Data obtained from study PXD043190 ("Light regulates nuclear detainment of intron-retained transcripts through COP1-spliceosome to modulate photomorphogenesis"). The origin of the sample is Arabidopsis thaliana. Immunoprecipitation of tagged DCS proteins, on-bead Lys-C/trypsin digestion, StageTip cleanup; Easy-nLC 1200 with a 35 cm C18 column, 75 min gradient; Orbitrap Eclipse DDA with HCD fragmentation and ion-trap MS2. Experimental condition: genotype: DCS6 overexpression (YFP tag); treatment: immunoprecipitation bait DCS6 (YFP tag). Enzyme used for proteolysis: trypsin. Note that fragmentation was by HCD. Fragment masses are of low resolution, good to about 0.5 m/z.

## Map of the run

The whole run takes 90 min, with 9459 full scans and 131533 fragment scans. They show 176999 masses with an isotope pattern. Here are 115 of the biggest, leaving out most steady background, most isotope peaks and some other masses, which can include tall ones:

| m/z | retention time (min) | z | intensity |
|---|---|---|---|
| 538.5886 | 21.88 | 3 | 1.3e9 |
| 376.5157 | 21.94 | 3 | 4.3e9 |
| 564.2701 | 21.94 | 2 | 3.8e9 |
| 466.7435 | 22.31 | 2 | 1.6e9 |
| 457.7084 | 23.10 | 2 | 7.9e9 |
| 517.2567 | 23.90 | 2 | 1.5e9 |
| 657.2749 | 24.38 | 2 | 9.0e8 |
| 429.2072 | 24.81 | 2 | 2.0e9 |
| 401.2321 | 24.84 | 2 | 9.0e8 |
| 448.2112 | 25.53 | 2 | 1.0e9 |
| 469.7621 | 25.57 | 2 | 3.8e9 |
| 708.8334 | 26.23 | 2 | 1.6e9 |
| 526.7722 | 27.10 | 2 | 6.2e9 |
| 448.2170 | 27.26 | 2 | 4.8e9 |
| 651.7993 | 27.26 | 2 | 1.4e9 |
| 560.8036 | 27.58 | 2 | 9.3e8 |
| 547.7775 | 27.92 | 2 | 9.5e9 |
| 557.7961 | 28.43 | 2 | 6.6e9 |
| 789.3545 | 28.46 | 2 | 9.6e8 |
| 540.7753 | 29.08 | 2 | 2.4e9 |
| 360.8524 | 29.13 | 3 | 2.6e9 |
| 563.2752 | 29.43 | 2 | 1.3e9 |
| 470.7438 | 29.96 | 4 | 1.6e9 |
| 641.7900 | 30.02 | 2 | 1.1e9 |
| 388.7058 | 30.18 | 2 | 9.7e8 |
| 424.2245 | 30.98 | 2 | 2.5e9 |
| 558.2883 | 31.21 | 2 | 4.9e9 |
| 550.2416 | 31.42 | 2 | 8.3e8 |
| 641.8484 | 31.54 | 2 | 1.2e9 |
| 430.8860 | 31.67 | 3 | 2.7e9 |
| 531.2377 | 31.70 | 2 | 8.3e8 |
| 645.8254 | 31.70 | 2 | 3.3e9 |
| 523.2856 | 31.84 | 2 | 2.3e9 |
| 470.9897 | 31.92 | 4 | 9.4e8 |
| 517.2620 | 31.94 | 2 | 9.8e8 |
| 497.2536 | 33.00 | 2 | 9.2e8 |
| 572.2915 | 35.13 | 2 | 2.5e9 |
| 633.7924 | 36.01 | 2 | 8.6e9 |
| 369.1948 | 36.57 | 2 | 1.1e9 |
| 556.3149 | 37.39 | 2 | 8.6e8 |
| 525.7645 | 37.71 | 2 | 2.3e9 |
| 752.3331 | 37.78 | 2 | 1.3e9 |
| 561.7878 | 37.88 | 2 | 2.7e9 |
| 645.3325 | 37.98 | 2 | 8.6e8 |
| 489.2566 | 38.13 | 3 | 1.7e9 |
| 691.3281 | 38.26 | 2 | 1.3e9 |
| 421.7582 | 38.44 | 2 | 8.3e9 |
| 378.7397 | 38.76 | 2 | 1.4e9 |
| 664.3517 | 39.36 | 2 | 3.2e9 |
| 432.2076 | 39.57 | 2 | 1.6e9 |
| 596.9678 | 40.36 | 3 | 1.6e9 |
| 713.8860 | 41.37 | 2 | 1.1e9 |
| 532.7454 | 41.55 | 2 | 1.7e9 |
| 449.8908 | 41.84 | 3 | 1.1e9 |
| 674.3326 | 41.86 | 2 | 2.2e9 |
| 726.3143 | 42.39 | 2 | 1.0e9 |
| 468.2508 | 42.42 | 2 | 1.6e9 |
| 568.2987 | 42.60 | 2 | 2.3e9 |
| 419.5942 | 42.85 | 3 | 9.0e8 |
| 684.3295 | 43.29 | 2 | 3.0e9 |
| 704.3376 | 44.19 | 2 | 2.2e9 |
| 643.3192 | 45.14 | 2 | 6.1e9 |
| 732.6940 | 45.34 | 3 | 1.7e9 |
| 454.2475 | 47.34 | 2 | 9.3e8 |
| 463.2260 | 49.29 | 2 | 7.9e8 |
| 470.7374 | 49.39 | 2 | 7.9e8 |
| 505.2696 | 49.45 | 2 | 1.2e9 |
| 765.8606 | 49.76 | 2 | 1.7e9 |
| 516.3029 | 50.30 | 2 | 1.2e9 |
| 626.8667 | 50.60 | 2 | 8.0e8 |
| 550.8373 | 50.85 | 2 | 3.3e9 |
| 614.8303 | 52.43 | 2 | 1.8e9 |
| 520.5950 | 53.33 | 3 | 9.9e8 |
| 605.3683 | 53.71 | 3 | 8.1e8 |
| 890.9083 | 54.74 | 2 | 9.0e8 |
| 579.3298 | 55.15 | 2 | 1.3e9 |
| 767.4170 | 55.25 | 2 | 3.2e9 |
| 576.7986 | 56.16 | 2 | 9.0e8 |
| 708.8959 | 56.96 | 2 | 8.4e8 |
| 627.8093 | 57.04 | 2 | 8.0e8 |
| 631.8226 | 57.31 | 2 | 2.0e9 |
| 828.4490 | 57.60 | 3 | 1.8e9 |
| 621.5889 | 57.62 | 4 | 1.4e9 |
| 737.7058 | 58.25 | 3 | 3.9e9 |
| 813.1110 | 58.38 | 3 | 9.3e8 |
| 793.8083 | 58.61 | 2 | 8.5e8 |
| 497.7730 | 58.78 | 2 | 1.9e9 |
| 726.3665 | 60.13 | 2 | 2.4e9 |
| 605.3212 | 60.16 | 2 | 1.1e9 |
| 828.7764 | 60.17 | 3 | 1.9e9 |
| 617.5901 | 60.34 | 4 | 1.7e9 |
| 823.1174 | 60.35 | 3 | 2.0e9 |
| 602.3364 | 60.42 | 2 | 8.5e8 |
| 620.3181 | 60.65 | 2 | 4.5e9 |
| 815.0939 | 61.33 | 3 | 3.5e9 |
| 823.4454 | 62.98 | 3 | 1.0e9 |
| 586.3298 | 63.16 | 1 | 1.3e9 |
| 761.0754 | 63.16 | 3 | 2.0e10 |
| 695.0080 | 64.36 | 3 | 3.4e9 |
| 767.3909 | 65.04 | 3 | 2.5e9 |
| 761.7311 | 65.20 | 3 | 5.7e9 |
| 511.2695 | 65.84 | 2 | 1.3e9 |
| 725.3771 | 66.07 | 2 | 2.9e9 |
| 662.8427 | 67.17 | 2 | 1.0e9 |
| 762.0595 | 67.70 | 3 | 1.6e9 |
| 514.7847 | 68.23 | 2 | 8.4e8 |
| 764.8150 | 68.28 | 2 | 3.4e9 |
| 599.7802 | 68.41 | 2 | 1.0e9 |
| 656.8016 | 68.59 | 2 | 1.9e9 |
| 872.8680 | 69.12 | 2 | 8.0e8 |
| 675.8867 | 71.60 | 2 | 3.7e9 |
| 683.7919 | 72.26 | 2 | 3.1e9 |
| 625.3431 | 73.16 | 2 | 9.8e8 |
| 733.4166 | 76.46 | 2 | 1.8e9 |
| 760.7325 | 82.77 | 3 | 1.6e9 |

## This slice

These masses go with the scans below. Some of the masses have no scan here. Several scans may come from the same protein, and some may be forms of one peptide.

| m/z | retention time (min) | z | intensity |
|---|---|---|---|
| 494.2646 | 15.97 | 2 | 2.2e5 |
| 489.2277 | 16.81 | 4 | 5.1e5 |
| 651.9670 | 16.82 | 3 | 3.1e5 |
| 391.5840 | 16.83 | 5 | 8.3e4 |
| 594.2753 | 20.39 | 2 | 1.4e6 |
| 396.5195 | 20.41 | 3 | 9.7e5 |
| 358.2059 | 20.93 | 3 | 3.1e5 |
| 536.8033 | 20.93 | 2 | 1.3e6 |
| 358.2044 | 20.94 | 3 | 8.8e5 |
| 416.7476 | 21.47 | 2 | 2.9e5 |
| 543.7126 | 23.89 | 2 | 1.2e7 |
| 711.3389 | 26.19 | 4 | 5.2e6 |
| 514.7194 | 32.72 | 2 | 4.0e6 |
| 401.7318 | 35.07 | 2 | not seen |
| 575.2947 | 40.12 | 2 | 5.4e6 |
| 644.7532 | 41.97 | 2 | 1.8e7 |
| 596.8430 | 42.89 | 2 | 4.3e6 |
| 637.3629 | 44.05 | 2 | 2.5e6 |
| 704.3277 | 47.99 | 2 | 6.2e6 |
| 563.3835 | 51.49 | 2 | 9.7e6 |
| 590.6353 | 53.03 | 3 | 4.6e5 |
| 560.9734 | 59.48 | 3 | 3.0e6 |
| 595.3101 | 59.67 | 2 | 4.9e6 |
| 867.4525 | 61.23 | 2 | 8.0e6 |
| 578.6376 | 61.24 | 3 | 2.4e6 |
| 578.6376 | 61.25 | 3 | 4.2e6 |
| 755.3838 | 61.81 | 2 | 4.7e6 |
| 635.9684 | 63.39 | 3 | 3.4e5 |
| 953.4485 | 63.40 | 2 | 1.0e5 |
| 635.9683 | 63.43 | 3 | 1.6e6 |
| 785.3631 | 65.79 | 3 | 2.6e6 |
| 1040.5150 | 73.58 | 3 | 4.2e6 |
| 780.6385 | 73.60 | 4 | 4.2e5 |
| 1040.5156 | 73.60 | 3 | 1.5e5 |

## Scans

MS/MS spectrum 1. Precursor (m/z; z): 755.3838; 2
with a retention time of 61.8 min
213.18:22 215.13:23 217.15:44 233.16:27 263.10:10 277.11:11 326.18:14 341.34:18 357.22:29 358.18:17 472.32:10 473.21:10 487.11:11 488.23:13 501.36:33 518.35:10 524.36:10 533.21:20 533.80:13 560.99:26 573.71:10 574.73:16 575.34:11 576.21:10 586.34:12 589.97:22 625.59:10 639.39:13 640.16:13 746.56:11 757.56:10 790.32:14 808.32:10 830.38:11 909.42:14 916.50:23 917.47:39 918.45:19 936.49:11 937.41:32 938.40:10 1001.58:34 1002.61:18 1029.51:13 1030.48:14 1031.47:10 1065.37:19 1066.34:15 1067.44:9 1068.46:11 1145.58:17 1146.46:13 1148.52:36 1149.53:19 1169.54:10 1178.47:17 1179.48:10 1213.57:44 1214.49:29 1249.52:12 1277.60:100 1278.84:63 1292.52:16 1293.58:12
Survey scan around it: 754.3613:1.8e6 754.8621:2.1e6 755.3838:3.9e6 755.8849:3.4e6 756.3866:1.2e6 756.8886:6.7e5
Sequence: VLQM(ox)LRDEFELT
Estimated probability: 0.99
Labelled peaks: 213.18 b2+, 215.13 y2-H2O+, 233.16 y2+, 341.34 b3+, 488.23 b4+, 501.36 b8++, 746.56 precursor-H2O++, 757.56 b6+, 909.42 y7+, 1001.58 b8+, 1002.61 b8+ isotope, 1148.52 b9+, 1149.53 b9+ isotope, 1169.54 y9+, 1277.60 b10+

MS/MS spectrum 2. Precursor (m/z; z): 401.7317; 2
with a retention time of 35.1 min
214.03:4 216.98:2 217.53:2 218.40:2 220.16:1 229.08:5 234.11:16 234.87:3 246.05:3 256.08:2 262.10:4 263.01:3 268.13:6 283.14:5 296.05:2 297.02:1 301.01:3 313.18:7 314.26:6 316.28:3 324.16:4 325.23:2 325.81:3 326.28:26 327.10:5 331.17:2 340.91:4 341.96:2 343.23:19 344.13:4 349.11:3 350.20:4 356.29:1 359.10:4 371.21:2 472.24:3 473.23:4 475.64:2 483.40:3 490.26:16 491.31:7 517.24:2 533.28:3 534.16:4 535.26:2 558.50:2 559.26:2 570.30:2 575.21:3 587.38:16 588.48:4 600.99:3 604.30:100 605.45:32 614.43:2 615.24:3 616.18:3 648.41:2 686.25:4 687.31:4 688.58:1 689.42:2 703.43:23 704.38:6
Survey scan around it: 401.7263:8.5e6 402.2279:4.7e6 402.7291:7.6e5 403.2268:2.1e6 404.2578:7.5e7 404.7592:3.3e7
Sequence: VVNFPAR
Estimated probability: 0.99
Labelled peaks: 229.08 y2-NH3+, 313.18 b3+, 326.28 y3-NH3+, 343.23 y3+, 473.23 y4-NH3+, 490.26 y4+, 491.31 y4+ isotope, 587.38 y5-NH3+, 588.48 y5-NH3+ isotope, 604.30 y5+, 605.45 y5+ isotope, 703.43 y6+, 704.38 y6+ isotope

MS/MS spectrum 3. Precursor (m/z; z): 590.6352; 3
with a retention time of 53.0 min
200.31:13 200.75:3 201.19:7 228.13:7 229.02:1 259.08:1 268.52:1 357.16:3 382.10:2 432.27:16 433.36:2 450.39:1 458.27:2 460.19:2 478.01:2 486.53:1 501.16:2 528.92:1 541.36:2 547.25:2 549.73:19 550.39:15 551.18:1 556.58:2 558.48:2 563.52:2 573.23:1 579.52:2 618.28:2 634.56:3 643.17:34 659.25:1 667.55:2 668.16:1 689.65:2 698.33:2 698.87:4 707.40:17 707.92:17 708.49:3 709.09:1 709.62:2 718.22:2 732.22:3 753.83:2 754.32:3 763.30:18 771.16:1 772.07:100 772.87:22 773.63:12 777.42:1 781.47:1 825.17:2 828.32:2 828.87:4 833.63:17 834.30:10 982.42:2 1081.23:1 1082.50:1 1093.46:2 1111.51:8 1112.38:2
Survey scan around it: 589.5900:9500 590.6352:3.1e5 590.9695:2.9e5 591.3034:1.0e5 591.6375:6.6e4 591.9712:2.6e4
Sequence: NIEEWPLRGGAN(deam)GSLR
Estimated probability: 0.95
Labelled peaks: 200.31 a2+, 228.13 b2+, 357.16 b3+, 432.27 y4+, 433.36 y4+ isotope, 501.16 y10++, 549.73 y11++, 643.17 y12++, 707.40 y13++, 732.22 y8+, 763.30 y14-H2O++ or y14-NH3++, 772.07 y14++, 828.87 y15++

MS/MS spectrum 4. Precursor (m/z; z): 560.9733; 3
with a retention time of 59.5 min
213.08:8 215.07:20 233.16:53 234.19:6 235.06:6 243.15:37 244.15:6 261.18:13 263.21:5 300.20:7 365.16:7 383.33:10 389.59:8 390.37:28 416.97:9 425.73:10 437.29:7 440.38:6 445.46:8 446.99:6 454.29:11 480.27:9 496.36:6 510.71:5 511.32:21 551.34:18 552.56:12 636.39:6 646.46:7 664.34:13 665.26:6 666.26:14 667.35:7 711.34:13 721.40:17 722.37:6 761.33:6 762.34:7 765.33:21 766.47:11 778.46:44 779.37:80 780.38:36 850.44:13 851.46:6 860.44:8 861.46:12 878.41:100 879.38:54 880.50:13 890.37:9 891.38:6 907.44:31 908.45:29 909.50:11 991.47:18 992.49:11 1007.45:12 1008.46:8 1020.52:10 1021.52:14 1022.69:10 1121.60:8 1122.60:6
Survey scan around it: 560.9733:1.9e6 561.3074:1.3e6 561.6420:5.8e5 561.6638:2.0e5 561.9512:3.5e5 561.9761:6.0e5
Sequence: FIEGLTLEGPIGHAAR
Estimated probability: 0.99
Labelled peaks: 233.16 a2+, 243.15 b2-H2O+, 261.18 b2+, 300.20 y3-NH3+, 437.29 y4-NH3+, 445.46 y9-H2O++, 454.29 y4+, 510.71 y10++, 511.32 y5+, 646.46 y13++, 711.34 y14++, 721.40 y7+, 722.37 y7+ isotope, 778.46 y8+, 907.44 y9+, 1020.52 y10+, 1121.60 y11+, 1122.60 y11+ isotope

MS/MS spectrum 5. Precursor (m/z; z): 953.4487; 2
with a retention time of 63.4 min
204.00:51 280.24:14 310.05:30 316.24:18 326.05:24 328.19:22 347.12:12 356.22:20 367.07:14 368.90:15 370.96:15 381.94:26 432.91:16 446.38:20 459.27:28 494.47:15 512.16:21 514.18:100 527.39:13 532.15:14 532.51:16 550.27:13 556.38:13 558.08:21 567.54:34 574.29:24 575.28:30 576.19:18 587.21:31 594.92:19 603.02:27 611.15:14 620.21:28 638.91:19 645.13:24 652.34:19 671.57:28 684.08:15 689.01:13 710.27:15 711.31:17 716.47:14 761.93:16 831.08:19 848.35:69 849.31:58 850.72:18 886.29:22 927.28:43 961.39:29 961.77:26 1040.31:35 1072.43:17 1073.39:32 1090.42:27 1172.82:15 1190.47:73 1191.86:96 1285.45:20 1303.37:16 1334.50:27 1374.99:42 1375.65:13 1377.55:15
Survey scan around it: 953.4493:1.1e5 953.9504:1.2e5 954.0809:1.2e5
Sequence: ESEADALTQIGTDELEGK
Estimated probability: 0.90
Labelled peaks: 204.00 y2+, 328.19 b3-H2O+, 446.38 y4+, 514.18 b5-H2O+, 532.15 b5+, 575.28 y5+, 603.02 b6+, 652.34 y12++, 716.47 b7+, 848.35 y8+, 927.28 b9-H2O+, 961.39 y9+, 1040.31 b10-H2O+, 1072.43 y10-NH3+, 1190.47 y11+, 1374.99 y13+

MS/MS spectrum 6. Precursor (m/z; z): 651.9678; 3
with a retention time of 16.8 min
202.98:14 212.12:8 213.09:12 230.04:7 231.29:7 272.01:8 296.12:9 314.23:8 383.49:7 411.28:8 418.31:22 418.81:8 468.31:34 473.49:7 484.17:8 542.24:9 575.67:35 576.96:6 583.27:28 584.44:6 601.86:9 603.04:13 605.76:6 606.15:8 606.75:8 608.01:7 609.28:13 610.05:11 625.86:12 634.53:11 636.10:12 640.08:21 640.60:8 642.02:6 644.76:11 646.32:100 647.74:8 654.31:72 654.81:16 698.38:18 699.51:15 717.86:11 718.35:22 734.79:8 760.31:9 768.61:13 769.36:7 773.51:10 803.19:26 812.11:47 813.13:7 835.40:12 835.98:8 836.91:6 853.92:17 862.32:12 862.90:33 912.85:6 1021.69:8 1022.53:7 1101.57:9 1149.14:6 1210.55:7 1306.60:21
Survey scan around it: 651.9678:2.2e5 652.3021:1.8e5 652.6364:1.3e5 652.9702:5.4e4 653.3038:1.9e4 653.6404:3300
Sequence: ETTSTKPSTGEHDDGHVR
Estimated probability: 0.99
Labelled peaks: 213.09 b2-H2O+, 231.29 b2+, 314.23 b3-H2O+, 411.28 y3+, 418.31 y7++, 468.31 y4+, 575.67 y16+++, 583.27 y5+, 584.44 y5+ isotope, 605.76 y11++, 609.28 y17+++, 644.76 y12-H2O++, 646.32 precursor-H2O+++, 698.38 y6+, 717.86 y13++, 734.79 b14-H2O++, 768.61 y14++, 812.11 y15++, 835.40 y7+, 862.90 y16++, 912.85 y17++, 1101.57 b11-H2O+, 1306.60 y12+

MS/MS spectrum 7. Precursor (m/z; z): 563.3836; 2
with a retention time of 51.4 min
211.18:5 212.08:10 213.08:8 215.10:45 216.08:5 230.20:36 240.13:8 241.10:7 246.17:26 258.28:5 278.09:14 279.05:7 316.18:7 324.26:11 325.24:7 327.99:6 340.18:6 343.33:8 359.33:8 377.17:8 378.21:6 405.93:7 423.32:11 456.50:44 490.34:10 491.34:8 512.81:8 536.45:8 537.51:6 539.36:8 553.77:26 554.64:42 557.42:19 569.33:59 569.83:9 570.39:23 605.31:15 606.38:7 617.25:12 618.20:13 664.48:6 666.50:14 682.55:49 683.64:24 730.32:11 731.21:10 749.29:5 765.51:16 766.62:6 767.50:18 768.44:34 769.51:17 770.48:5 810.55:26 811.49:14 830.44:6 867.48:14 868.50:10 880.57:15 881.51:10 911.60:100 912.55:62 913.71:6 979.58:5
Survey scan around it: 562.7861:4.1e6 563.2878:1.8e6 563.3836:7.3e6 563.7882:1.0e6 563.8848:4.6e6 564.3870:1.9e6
Sequence: TITKLPILVK
Estimated probability: 0.99
Labelled peaks: 215.10 b2+, 246.17 y2+, 316.18 b3+, 359.33 y3+, 405.93 y7++, 456.50 y8++, 490.34 b9++, 512.81 y9++, 539.36 b5-H2O+, 554.64 precursor-H2O++, 557.42 b5+, 569.33 y5+, 664.48 y6-H2O+, 682.55 y6+, 683.64 y6+ isotope, 767.50 b7+, 810.55 y7+, 811.49 y7+ isotope, 880.57 b8+, 881.51 b8+ isotope, 911.60 y8+, 912.55 y8+ isotope, 979.58 b9+

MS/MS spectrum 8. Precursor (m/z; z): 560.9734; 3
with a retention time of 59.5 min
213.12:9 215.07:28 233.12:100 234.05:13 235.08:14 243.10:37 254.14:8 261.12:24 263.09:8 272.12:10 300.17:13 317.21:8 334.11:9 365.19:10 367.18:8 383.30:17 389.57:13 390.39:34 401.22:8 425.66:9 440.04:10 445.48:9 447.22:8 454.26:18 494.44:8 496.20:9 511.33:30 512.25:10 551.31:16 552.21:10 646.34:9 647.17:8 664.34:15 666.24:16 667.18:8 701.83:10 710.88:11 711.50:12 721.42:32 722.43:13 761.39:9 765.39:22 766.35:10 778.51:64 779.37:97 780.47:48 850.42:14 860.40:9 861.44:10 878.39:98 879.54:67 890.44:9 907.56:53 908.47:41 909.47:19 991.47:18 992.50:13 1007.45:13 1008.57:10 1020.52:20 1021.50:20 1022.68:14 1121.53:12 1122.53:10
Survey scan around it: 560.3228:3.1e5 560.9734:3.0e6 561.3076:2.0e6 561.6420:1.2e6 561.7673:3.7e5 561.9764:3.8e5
Same precursor as scan 4 and at about the same time. Recurring here: scan 4's y5+, y7+, y8+, y9+, y10+, y11+, y13++ and y14++.
Sequence: FIEGLTLEGPIGHAAR
Estimated probability: 0.99
Labelled peaks: 233.12 a2+, 243.10 b2-H2O+, 261.12 b2+, 300.17 y3-NH3+, 317.21 y3+, 447.22 b4+, 454.26 y4+ or y9++, 494.44 y5-NH3+, 511.33 y5+, 512.25 y5+ isotope, 646.34 y13++, 710.88 y14++, 721.42 y7+, 722.43 y7+ isotope, 778.51 y8+, 907.56 y9+, 1020.52 y10+, 1121.53 y11+, 1122.53 y11+ isotope

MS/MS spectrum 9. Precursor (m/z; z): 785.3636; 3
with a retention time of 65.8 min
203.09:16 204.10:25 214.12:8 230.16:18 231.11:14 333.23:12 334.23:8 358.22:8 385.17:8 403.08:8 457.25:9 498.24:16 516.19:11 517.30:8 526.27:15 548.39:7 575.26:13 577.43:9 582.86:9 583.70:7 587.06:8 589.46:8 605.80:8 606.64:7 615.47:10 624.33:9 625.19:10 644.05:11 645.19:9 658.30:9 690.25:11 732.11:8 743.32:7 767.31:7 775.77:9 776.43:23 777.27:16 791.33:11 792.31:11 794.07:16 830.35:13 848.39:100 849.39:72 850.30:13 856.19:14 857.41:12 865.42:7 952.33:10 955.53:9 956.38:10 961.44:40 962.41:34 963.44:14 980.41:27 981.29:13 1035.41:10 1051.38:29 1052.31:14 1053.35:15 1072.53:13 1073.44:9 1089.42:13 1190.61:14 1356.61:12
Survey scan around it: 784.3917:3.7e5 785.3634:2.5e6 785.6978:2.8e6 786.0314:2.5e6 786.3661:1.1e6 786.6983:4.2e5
Relative to scan 5, the neutral mass is about 448.19 Da heavier. The peaks in common include that scan's y2+, y5+, y8+, y9+ and y11+. Moved by the same mass: that scan's b5+ to 980.41 (b9+ here), b6+ to 1051.38 (b10+ here).
Sequence: VMAM(ox)ESEADALTQIGTDELEGK
Estimated probability: 0.90
Competing matches: VM(ox)AMESEADALTQIGTDELEGK (confidence 0.10)
The doubt is over which residue is modified.
Labelled peaks, taking the likeliest candidate: 203.09 a2+, 204.10 y2+, 333.23 y3+, 575.26 y5+, 582.86 b11++, 624.33 b12-H2O++, 690.25 y6+, 791.33 y7+, 830.35 y8-H2O+, 848.39 y8+, 865.42 b8+, 952.33 a9+, 961.44 y9+, 980.41 b9+, 981.29 b9+ isotope, 1051.38 b10+, 1052.31 b10+ isotope, 1072.53 y10-NH3+, 1073.44 y10-NH3+ isotope, 1089.42 y10+, 1190.61 y11+

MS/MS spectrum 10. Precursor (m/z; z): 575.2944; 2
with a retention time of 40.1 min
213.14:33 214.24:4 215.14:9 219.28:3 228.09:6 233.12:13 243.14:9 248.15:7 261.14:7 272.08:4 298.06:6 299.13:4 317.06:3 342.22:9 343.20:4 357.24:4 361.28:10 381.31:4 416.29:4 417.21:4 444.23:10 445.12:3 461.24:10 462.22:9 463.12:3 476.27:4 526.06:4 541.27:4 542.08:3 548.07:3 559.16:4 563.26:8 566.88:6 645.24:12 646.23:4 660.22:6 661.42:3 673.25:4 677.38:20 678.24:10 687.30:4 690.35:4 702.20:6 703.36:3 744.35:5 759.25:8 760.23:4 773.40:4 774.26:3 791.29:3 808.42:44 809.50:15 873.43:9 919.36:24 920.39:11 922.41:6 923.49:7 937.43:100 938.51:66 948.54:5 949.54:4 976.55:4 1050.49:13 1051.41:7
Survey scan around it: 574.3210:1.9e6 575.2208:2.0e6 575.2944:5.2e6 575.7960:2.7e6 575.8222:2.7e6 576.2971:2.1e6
Sequence: VIEMNSDLTK
Estimated probability: 0.99
Labelled peaks: 213.14 b2+, 248.15 y2+, 342.22 b3+, 361.28 y3+, 476.27 y4+, 563.26 y5+, 677.38 y6+, 678.24 y6+ isotope, 791.29 y7-NH3+, 808.42 y7+, 809.50 y7+ isotope, 919.36 y8-H2O+, 937.43 y8+, 938.51 y8+ isotope, 1050.49 y9+, 1051.41 y9+ isotope

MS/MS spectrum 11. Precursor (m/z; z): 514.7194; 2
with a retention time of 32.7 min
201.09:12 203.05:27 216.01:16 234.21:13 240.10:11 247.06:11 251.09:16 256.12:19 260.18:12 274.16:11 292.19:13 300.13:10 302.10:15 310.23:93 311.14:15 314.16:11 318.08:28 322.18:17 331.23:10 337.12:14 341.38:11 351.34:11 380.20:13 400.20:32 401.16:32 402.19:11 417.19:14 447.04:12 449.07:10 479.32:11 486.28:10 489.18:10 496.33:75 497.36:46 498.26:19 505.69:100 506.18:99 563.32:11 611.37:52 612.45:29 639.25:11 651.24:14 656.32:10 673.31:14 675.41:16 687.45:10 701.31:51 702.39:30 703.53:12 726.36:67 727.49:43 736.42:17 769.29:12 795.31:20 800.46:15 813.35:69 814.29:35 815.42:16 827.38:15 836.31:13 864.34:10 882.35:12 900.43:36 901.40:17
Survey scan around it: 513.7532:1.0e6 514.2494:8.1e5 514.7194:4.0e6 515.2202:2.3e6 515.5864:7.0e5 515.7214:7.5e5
Sequence: QSSDDWYK
Estimated probability: 0.99
Labelled peaks: 216.01 b2+, 292.19 y2-H2O+, 310.23 y2+, 400.20 b4-H2O+, 401.16 b4-NH3+, 402.19 b4-NH3+ isotope, 479.32 y3-NH3+, 496.33 y3+, 505.69 precursor-H2O++, 611.37 y4+, 701.31 b6-H2O+, 702.39 b6-H2O+ isotope, 726.36 y5+, 813.35 y6+, 814.29 y6+ isotope, 864.34 b7-H2O+, 882.35 b7+, 900.43 y7+, 901.40 y7+ isotope

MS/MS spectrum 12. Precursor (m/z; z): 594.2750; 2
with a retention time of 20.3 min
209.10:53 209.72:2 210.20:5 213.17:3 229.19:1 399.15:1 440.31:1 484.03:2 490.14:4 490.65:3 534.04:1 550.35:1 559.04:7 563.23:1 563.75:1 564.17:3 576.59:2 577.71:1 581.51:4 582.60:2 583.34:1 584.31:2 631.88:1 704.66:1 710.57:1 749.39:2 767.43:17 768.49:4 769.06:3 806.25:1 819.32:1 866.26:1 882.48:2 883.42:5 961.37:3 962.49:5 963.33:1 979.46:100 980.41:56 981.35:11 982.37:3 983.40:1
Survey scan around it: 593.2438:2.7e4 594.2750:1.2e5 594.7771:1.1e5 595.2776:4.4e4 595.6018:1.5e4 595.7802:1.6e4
Sequence: AHPDGEYATAR
Estimated probability: 0.99
Labelled peaks: 209.10 b2+, 490.14 y9++, 559.04 y10++, 581.51 y5+, 582.60 y5+ isotope, 767.43 y7+, 768.49 y7+ isotope, 882.48 y8+, 961.37 y9-H2O+, 962.49 y9-NH3+, 963.33 y9-NH3+ isotope, 979.46 y9+, 980.41 y9+ isotope

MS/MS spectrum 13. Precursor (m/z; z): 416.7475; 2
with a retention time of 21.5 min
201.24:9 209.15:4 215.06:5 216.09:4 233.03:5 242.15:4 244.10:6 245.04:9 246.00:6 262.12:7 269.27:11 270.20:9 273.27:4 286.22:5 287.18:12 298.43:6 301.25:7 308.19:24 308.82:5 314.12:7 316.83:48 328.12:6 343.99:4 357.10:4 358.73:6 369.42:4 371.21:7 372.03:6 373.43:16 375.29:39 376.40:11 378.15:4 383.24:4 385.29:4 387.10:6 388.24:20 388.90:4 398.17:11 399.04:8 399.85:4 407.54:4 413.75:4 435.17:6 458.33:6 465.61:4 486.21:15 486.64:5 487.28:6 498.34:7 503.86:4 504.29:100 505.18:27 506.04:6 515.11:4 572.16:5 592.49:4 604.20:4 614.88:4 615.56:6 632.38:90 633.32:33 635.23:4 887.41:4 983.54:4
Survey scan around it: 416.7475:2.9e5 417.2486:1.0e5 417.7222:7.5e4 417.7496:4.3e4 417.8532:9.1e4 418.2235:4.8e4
Sequence: SLKEISR
Estimated probability: 0.85
Labelled peaks: 201.24 b2+, 245.04 y2-NH3+, 262.12 y2+, 301.25 a3+, 316.83 y5++, 373.43 y6++, 375.29 y3+, 376.40 y3+ isotope, 458.33 b4+, 486.21 y4-H2O+, 504.29 y4+, 505.18 y4+ isotope, 632.38 y5+, 633.32 y5+ isotope

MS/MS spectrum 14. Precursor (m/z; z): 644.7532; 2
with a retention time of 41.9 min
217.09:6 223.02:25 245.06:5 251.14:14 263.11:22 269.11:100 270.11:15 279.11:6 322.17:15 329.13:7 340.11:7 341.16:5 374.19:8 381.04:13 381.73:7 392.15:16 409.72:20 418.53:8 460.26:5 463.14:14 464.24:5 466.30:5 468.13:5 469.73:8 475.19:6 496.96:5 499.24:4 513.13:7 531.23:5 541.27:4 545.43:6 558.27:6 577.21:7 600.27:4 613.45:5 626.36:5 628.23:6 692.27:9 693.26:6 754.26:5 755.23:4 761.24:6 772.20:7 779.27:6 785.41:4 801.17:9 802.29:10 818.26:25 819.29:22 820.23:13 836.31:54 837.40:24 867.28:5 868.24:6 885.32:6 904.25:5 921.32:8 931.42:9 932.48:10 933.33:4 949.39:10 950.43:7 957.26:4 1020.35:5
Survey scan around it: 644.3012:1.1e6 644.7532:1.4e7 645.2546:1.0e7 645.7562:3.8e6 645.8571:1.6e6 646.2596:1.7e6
Sequence: M(ox)DEANDSGLASY
Estimated probability: 0.99
Labelled peaks: 245.06 b2-H2O+, 251.14 y2-H2O+, 263.11 b2+, 269.11 y2+, 322.17 y3-H2O+, 340.11 y3+, 374.19 b3-H2O+, 392.15 b3+, 463.14 b4+, 464.24 b4+ isotope, 577.21 b5+, 692.27 b6+, 761.24 b7-H2O+, 779.27 b7+, 818.26 b8-H2O+, 836.31 b8+, 837.40 b8+ isotope, 931.42 b9-H2O+, 949.39 b9+, 950.43 b9+ isotope, 1020.35 b10+

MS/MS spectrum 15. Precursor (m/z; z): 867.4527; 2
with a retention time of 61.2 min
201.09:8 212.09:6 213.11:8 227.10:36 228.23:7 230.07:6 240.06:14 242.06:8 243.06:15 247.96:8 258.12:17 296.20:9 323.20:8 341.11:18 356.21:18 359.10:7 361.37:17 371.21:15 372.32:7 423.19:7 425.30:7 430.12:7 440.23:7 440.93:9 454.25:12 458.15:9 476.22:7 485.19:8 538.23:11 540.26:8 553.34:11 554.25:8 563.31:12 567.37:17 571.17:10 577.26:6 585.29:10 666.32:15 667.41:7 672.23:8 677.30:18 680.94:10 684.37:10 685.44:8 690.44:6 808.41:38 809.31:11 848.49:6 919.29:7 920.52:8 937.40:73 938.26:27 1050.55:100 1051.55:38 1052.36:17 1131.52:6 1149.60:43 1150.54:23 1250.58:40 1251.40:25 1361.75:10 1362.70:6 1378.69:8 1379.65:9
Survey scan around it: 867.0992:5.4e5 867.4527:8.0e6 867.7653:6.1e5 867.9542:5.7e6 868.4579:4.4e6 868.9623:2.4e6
Compared with scan 10, this peptide measures about 584.32 Da heavier. The peaks in common include scan 10's y3+, y4+, y5+, y6+, y7+, y8+ and y9+.
Sequence: ILEQTVIEMNSDLTK
Estimated probability: 0.99
Labelled peaks: 227.10 b2+, 230.07 y2-H2O+, 356.21 b3+, 361.37 y3+, 476.22 y4+, 563.31 y5+, 567.37 b5-H2O+, 585.29 b5+, 666.32 b6-H2O+, 677.30 y6+, 680.94 y12-H2O++, 684.37 b6+, 808.41 y7+, 809.31 y7+ isotope, 919.29 y8-H2O+, 937.40 y8+, 938.26 y8+ isotope, 1050.55 y9+, 1051.55 y9+ isotope, 1131.52 y10-H2O+, 1149.60 y10+, 1150.54 y10+ isotope, 1250.58 y11+, 1251.40 y11+ isotope, 1361.75 y12-NH3+, 1362.70 y12-NH3+ isotope, 1378.69 y12+

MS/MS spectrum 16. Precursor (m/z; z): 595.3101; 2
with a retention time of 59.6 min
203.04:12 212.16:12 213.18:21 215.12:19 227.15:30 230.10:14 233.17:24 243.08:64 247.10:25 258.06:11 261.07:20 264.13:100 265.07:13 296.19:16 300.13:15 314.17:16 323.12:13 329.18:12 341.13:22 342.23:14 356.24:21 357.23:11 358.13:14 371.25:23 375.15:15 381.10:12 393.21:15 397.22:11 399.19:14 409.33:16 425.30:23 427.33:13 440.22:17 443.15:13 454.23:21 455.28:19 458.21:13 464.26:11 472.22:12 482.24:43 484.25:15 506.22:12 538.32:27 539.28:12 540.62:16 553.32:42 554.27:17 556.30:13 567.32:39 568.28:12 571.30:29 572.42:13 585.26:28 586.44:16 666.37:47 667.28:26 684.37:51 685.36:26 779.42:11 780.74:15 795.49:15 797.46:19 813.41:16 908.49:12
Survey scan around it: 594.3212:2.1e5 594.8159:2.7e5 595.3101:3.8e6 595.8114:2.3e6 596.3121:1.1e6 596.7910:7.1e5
Relative to scan 15, this peptide measures about 544.29 Da lighter. The peaks in common include scan 15's b2+, b3+, b5+ and b6+. Moved by the same mass: that scan's y7+ to 264.13 (y2+ here), y8+ to 393.21 (y3+ here), y9+ to 506.22 (y4+ here).
Sequence: ILEQTVIEMN
Estimated probability: 0.99
Labelled peaks: 227.15 b2+, 247.10 y2-NH3+, 264.13 y2+, 356.24 b3+, 375.15 y3-H2O+, 393.21 y3+, 484.25 b4+, 506.22 y4+, 567.32 b5-H2O+, 585.26 b5+, 666.37 b6-H2O+, 667.28 b6-H2O+ isotope, 684.37 b6+, 685.36 b6+ isotope, 779.42 b7-H2O+, 797.46 b7+, 908.49 b8-H2O+

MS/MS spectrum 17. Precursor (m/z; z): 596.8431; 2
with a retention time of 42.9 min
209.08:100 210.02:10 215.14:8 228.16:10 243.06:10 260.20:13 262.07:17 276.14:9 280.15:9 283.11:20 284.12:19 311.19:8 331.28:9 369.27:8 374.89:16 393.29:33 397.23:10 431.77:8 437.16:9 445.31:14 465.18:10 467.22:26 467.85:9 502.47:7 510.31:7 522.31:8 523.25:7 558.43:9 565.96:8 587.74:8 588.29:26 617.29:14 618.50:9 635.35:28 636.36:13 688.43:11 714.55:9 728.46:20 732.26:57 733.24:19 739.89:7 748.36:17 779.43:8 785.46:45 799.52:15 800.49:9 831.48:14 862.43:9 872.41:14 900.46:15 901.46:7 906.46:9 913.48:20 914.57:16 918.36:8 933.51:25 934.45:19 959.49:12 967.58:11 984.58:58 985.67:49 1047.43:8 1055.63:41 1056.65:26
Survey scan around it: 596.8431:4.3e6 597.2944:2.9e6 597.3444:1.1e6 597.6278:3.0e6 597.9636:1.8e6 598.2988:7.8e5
Sequence: HAANAGLLNALK
Estimated probability: 0.99
Labelled peaks: 209.08 b2+, 260.20 y2+, 262.07 b3-H2O+, 280.15 b3+, 331.28 y3+, 431.77 b9++, 437.16 a5+, 445.31 y4+, 465.18 b5+, 522.31 b6+, 558.43 y5+, 587.74 precursor-H2O++, 617.29 b7-H2O+, 635.35 b7+, 636.36 b7+ isotope, 728.46 y7+, 748.36 b8+, 799.52 y8+, 800.49 y8+ isotope, 862.43 b9+, 913.48 y9+, 933.51 b10+, 934.45 b10+ isotope, 967.58 y10-NH3+, 984.58 y10+, 1055.63 y11+, 1056.65 y11+ isotope

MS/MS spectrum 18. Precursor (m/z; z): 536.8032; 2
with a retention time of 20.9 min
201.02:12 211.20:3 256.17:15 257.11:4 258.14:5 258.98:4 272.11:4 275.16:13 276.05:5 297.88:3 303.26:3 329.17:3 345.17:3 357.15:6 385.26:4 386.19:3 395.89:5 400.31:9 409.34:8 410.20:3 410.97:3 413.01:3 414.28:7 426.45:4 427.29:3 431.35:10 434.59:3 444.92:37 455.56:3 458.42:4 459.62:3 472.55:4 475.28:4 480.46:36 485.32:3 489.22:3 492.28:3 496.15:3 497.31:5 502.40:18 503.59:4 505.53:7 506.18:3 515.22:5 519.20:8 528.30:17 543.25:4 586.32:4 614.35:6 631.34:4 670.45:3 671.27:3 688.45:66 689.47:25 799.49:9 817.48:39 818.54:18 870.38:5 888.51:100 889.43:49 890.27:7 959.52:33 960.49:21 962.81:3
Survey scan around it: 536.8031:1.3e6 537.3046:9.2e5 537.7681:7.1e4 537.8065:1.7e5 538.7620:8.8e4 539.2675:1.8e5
Sequence: LAAEGEAGVKK
Estimated probability: 0.99
Labelled peaks: 256.17 b3+, 275.16 y2+, 385.26 b4+, 400.31 y8-H2O++, 431.35 y4+, 444.92 y9++, 480.46 y10++, 485.32 y5-NH3+, 502.40 y5+, 503.59 y5+ isotope, 631.34 y6+, 670.45 y7-H2O+, 688.45 y7+, 689.47 y7+ isotope, 799.49 y8-H2O+, 817.48 y8+, 818.54 y8+ isotope, 888.51 y9+, 889.43 y9+ isotope, 959.52 y10+, 960.49 y10+ isotope

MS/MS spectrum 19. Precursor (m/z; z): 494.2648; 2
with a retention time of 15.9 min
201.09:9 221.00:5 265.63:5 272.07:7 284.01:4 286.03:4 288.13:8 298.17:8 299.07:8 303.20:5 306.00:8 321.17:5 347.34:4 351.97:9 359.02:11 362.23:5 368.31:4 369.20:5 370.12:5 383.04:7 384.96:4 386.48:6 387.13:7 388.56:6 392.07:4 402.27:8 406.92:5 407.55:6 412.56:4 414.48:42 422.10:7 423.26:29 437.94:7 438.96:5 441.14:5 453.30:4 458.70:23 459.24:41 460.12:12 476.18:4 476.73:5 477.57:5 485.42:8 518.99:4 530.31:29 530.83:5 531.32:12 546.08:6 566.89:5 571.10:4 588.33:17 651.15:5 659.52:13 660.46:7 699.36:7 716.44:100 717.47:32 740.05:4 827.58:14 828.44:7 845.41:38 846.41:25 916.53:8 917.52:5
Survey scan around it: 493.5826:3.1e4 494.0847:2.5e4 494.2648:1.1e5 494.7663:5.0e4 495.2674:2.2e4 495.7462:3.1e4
Sequence: AAEGEAGVRK
Estimated probability: 0.99
Labelled peaks: 272.07 b3+, 303.20 y2+, 359.02 y7++, 402.27 y3+, 423.26 y8++, 458.70 y9++, 459.24 y4+, 460.12 y4+ isotope, 530.31 y5+, 659.52 y6+, 660.46 y6+ isotope, 699.36 y7-NH3+, 716.44 y7+, 717.47 y7+ isotope, 845.41 y8+, 846.41 y8+ isotope, 916.53 y9+, 917.52 y9+ isotope

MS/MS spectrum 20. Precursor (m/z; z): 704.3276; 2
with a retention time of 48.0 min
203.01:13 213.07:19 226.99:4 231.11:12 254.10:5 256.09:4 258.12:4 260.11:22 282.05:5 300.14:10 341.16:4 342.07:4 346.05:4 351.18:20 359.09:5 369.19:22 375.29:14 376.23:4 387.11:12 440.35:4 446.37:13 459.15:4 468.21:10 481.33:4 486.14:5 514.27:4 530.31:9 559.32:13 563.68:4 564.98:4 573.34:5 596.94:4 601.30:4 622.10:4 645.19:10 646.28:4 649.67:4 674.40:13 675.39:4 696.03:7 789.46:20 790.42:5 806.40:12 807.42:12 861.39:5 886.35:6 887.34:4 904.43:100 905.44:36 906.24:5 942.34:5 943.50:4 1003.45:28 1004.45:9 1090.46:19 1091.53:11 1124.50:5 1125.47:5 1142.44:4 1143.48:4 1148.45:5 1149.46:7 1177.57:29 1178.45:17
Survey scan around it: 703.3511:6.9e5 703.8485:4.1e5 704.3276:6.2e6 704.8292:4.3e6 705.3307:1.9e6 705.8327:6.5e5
Sequence: ETSSVDDDLADLK
Estimated probability: 0.99
Labelled peaks: 203.01 a2+, 213.07 b2-H2O+, 231.11 b2+, 260.11 y2+, 300.14 b3-H2O+, 375.29 y3+, 376.23 y3+ isotope, 387.11 b4-H2O+, 446.37 y4+, 486.14 b5-H2O+, 559.32 y5+, 601.30 b6-H2O+, 674.40 y6+, 675.39 y6+ isotope, 789.46 y7+, 790.42 y7+ isotope, 886.35 y8-H2O+, 904.43 y8+, 905.44 y8+ isotope, 1003.45 y9+, 1004.45 y9+ isotope, 1090.46 y10+, 1091.53 y10+ isotope, 1148.45 b11+, 1177.57 y11+, 1178.45 y11+ isotope

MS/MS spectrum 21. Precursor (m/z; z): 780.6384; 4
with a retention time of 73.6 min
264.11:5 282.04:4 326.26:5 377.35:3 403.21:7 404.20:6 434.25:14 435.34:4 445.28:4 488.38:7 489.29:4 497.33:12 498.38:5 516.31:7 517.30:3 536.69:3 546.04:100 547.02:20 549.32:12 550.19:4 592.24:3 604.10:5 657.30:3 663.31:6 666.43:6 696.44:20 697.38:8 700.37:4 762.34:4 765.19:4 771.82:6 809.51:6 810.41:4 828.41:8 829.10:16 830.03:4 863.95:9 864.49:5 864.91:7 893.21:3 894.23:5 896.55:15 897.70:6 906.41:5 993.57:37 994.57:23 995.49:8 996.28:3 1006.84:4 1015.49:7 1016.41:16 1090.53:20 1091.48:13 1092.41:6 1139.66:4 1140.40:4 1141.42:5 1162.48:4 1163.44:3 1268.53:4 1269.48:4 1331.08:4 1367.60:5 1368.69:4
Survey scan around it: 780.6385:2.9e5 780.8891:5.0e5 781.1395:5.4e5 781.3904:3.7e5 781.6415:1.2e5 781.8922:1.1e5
Sequence: APSFIFVEDRPAPLDATSDPPSLFDGTTR
Estimated probability: 0.99
Labelled peaks: 377.35 y3+, 403.21 b4+, 434.25 y4+, 435.34 y4+ isotope, 497.33 y9++, 516.31 b5+, 517.30 b5+ isotope, 546.04 y10++, 549.32 y5+, 550.19 y5+ isotope, 663.31 b6+, 696.44 y6+, 697.38 y6+ isotope, 809.51 y7+, 810.41 y7+ isotope, 828.41 b15++, 863.95 b16++, 896.55 y8+, 897.70 y8+ isotope, 993.57 y9+, 994.57 y9+ isotope, 1015.49 b19++, 1090.53 y10+, 1091.48 y10+ isotope

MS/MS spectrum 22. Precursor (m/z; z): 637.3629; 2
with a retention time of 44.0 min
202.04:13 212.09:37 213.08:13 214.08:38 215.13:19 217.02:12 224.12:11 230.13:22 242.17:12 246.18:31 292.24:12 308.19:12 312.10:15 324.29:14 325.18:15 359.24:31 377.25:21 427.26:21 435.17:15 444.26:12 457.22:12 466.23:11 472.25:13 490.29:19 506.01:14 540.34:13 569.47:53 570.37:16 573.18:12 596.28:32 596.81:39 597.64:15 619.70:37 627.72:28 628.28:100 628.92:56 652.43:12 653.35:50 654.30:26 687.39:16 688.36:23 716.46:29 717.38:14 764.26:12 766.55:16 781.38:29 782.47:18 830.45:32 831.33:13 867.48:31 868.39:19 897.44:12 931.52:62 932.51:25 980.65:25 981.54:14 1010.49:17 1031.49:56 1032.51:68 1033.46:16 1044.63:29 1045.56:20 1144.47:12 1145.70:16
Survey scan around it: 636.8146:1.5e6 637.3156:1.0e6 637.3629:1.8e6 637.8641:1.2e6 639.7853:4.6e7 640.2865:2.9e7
Sequence: QTITNM(ox)PILVK
Estimated probability: 0.99
Labelled peaks: 202.04 a2+, 212.09 b2-H2O+, 230.13 b2+, 246.18 y2+, 325.18 b3-H2O+, 359.24 y3+, 427.26 b4-NH3+, 444.26 b4+, 466.23 y8++, 472.25 y4+, 540.34 b5-H2O+, 569.47 y5+, 570.37 y5+ isotope, 628.28 precursor-H2O++, 687.39 b6-H2O+, 688.36 b6-NH3+, 716.46 y6+, 717.38 y6+ isotope, 830.45 y7+, 831.33 y7+ isotope, 897.44 b8-H2O+, 931.52 y8+, 932.51 y8+ isotope, 1010.49 b9-H2O+, 1044.63 y9+, 1045.56 y9+ isotope, 1145.70 y10+

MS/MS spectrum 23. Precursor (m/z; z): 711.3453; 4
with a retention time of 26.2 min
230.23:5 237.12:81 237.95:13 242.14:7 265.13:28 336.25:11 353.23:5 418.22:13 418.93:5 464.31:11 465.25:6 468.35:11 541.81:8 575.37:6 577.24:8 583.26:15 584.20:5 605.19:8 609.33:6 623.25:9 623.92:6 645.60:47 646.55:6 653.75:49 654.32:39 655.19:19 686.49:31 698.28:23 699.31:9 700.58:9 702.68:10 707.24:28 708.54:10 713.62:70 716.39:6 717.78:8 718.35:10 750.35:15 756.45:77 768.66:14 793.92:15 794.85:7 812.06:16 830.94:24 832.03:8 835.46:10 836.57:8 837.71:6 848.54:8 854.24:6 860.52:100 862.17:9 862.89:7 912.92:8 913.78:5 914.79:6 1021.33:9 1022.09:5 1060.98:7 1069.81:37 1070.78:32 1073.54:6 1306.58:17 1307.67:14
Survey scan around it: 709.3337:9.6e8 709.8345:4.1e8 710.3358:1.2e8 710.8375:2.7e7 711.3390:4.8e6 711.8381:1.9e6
Compared with scan 6, the neutral mass is about 888.47 Da heavier. The peaks in common include that scan's y7+, y7++, y12+, y13++, y15++, y16++, y16+++ and y17++.
Sequence: TYAQIKPSETTSTKPSTGEHDDGHVR
Estimated probability: 0.99
Labelled peaks: 237.12 a2+, 265.13 b2+, 336.25 b3+, 353.23 b6++, 418.22 y7++, 464.31 b4+, 468.35 y4+, 541.81 y15+++, 575.37 y16+++, 577.24 b5+, 583.26 y5+, 584.20 y5+ isotope, 605.19 y11++, 653.75 y12++, 698.28 y6+, 699.31 y6+ isotope, 713.62 y20+++, 717.78 y13++, 756.45 y21+++, 768.66 y14++ or b14++, 793.92 y22+++, 812.06 y15++, 835.46 y7+, 860.52 y24+++ or b16++, 862.89 y16++, 912.92 y17++, 914.79 y25+++, 1021.33 y9+ or y19++, 1069.81 y20++, 1306.58 y12+

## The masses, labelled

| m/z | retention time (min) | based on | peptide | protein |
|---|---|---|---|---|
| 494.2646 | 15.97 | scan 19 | AAEGEAGVRK | GLO1 |
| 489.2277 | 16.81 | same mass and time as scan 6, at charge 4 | ETTSTKPSTGEHDDGHVR | AT5G66420 protein (Q9FJZ7) |
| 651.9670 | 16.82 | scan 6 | ETTSTKPSTGEHDDGHVR | AT5G66420 protein (Q9FJZ7) |
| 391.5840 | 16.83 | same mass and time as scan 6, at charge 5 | ETTSTKPSTGEHDDGHVR | AT5G66420 protein (Q9FJZ7) |
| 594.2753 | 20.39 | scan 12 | AHPDGEYATAR | GLO1 (or a close relative) |
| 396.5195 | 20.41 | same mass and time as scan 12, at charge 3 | AHPDGEYATAR | GLO1 (or a close relative) |
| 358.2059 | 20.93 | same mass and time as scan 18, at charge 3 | LAAEGEAGVKK | a variant or close relative of GLO1 |
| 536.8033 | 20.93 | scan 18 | LAAEGEAGVKK | a variant or close relative of GLO1 |
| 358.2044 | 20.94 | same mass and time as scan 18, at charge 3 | LAAEGEAGVKK | a variant or close relative of GLO1 |
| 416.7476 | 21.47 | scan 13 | SLKEISR | GLO1 |
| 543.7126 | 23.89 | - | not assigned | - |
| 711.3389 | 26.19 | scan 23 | TYAQIKPSETTSTKPSTGEHDDGHVR | AT5G66420 protein (Q9FJZ7) |
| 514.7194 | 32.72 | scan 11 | QSSDDWYK | VIPP1 |
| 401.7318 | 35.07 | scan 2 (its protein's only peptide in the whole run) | VVNFPAR | ARID5 (rests on one peptide) |
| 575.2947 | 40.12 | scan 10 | VIEMNSDLTK | VIPP1 |
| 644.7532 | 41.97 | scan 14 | M(ox)DEANDSGLASY | GLO1 (or a close relative) |
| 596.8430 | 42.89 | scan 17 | HAANAGLLNALK | APXT |
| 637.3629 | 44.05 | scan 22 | QTITNM(ox)PILVK | a variant or close relative of GLO1 |
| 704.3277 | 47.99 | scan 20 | ETSSVDDDLADLK | VIPP1 |
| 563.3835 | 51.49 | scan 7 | TITKLPILVK | GLO1 |
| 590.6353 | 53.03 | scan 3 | NIEEWPLRGGAN(deam)GSLR | APXT |
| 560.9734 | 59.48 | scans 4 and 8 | FIEGLTLEGPIGHAAR | NDC1 |
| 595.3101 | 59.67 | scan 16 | ILEQTVIEMN | VIPP1 |
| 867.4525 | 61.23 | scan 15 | ILEQTVIEMNSDLTK | VIPP1 |
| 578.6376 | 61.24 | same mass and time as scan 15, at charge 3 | ILEQTVIEMNSDLTK | VIPP1 |
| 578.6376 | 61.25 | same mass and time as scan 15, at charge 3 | ILEQTVIEMNSDLTK | VIPP1 |
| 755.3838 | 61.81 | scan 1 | VLQM(ox)LRDEFELT | GLO1 (or a close relative) |
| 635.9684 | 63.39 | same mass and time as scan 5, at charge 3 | ESEADALTQIGTDELEGK | VIPP1 |
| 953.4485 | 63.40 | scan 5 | ESEADALTQIGTDELEGK | VIPP1 |
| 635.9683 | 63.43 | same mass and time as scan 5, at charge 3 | ESEADALTQIGTDELEGK | VIPP1 |
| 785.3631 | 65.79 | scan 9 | VMAM(ox)ESEADALTQIGTDELEGK (site uncertain) | VIPP1 |
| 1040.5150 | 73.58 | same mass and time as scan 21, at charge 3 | APSFIFVEDRPAPLDATSDPPSLFDGTTR | GSTL3 |
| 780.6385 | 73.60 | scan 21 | APSFIFVEDRPAPLDATSDPPSLFDGTTR | GSTL3 |
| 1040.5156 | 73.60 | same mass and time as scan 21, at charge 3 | APSFIFVEDRPAPLDATSDPPSLFDGTTR | GSTL3 |

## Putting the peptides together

- Scans 1, 7, 12, 13, 14, 18, 19 and 22: 8 peptides of Glycolate oxidase 1 (GLO1, Q9LRR9) or of its close relatives.
- Scans 3 and 17: 2 peptides of L-ascorbate peroxidase T, chloroplastic (APXT, Q42593). These scans cover residues 120-135 and 142-153 of its 426 residues.
- Scans 5, 9, 10, 11, 15, 16 and 20: 7 peptides of Membrane-associated protein VIPP1, chloroplastic (VIPP1, O80796). These scans cover residues 99-113, 137-144, 246-267 and 272-284 of its 330 residues.
- Scans 6 and 23: 2 peptides of AT5G66420 protein (At5g66420, Q9FJZ7). These scans cover residues 433-458 of its 754 residues.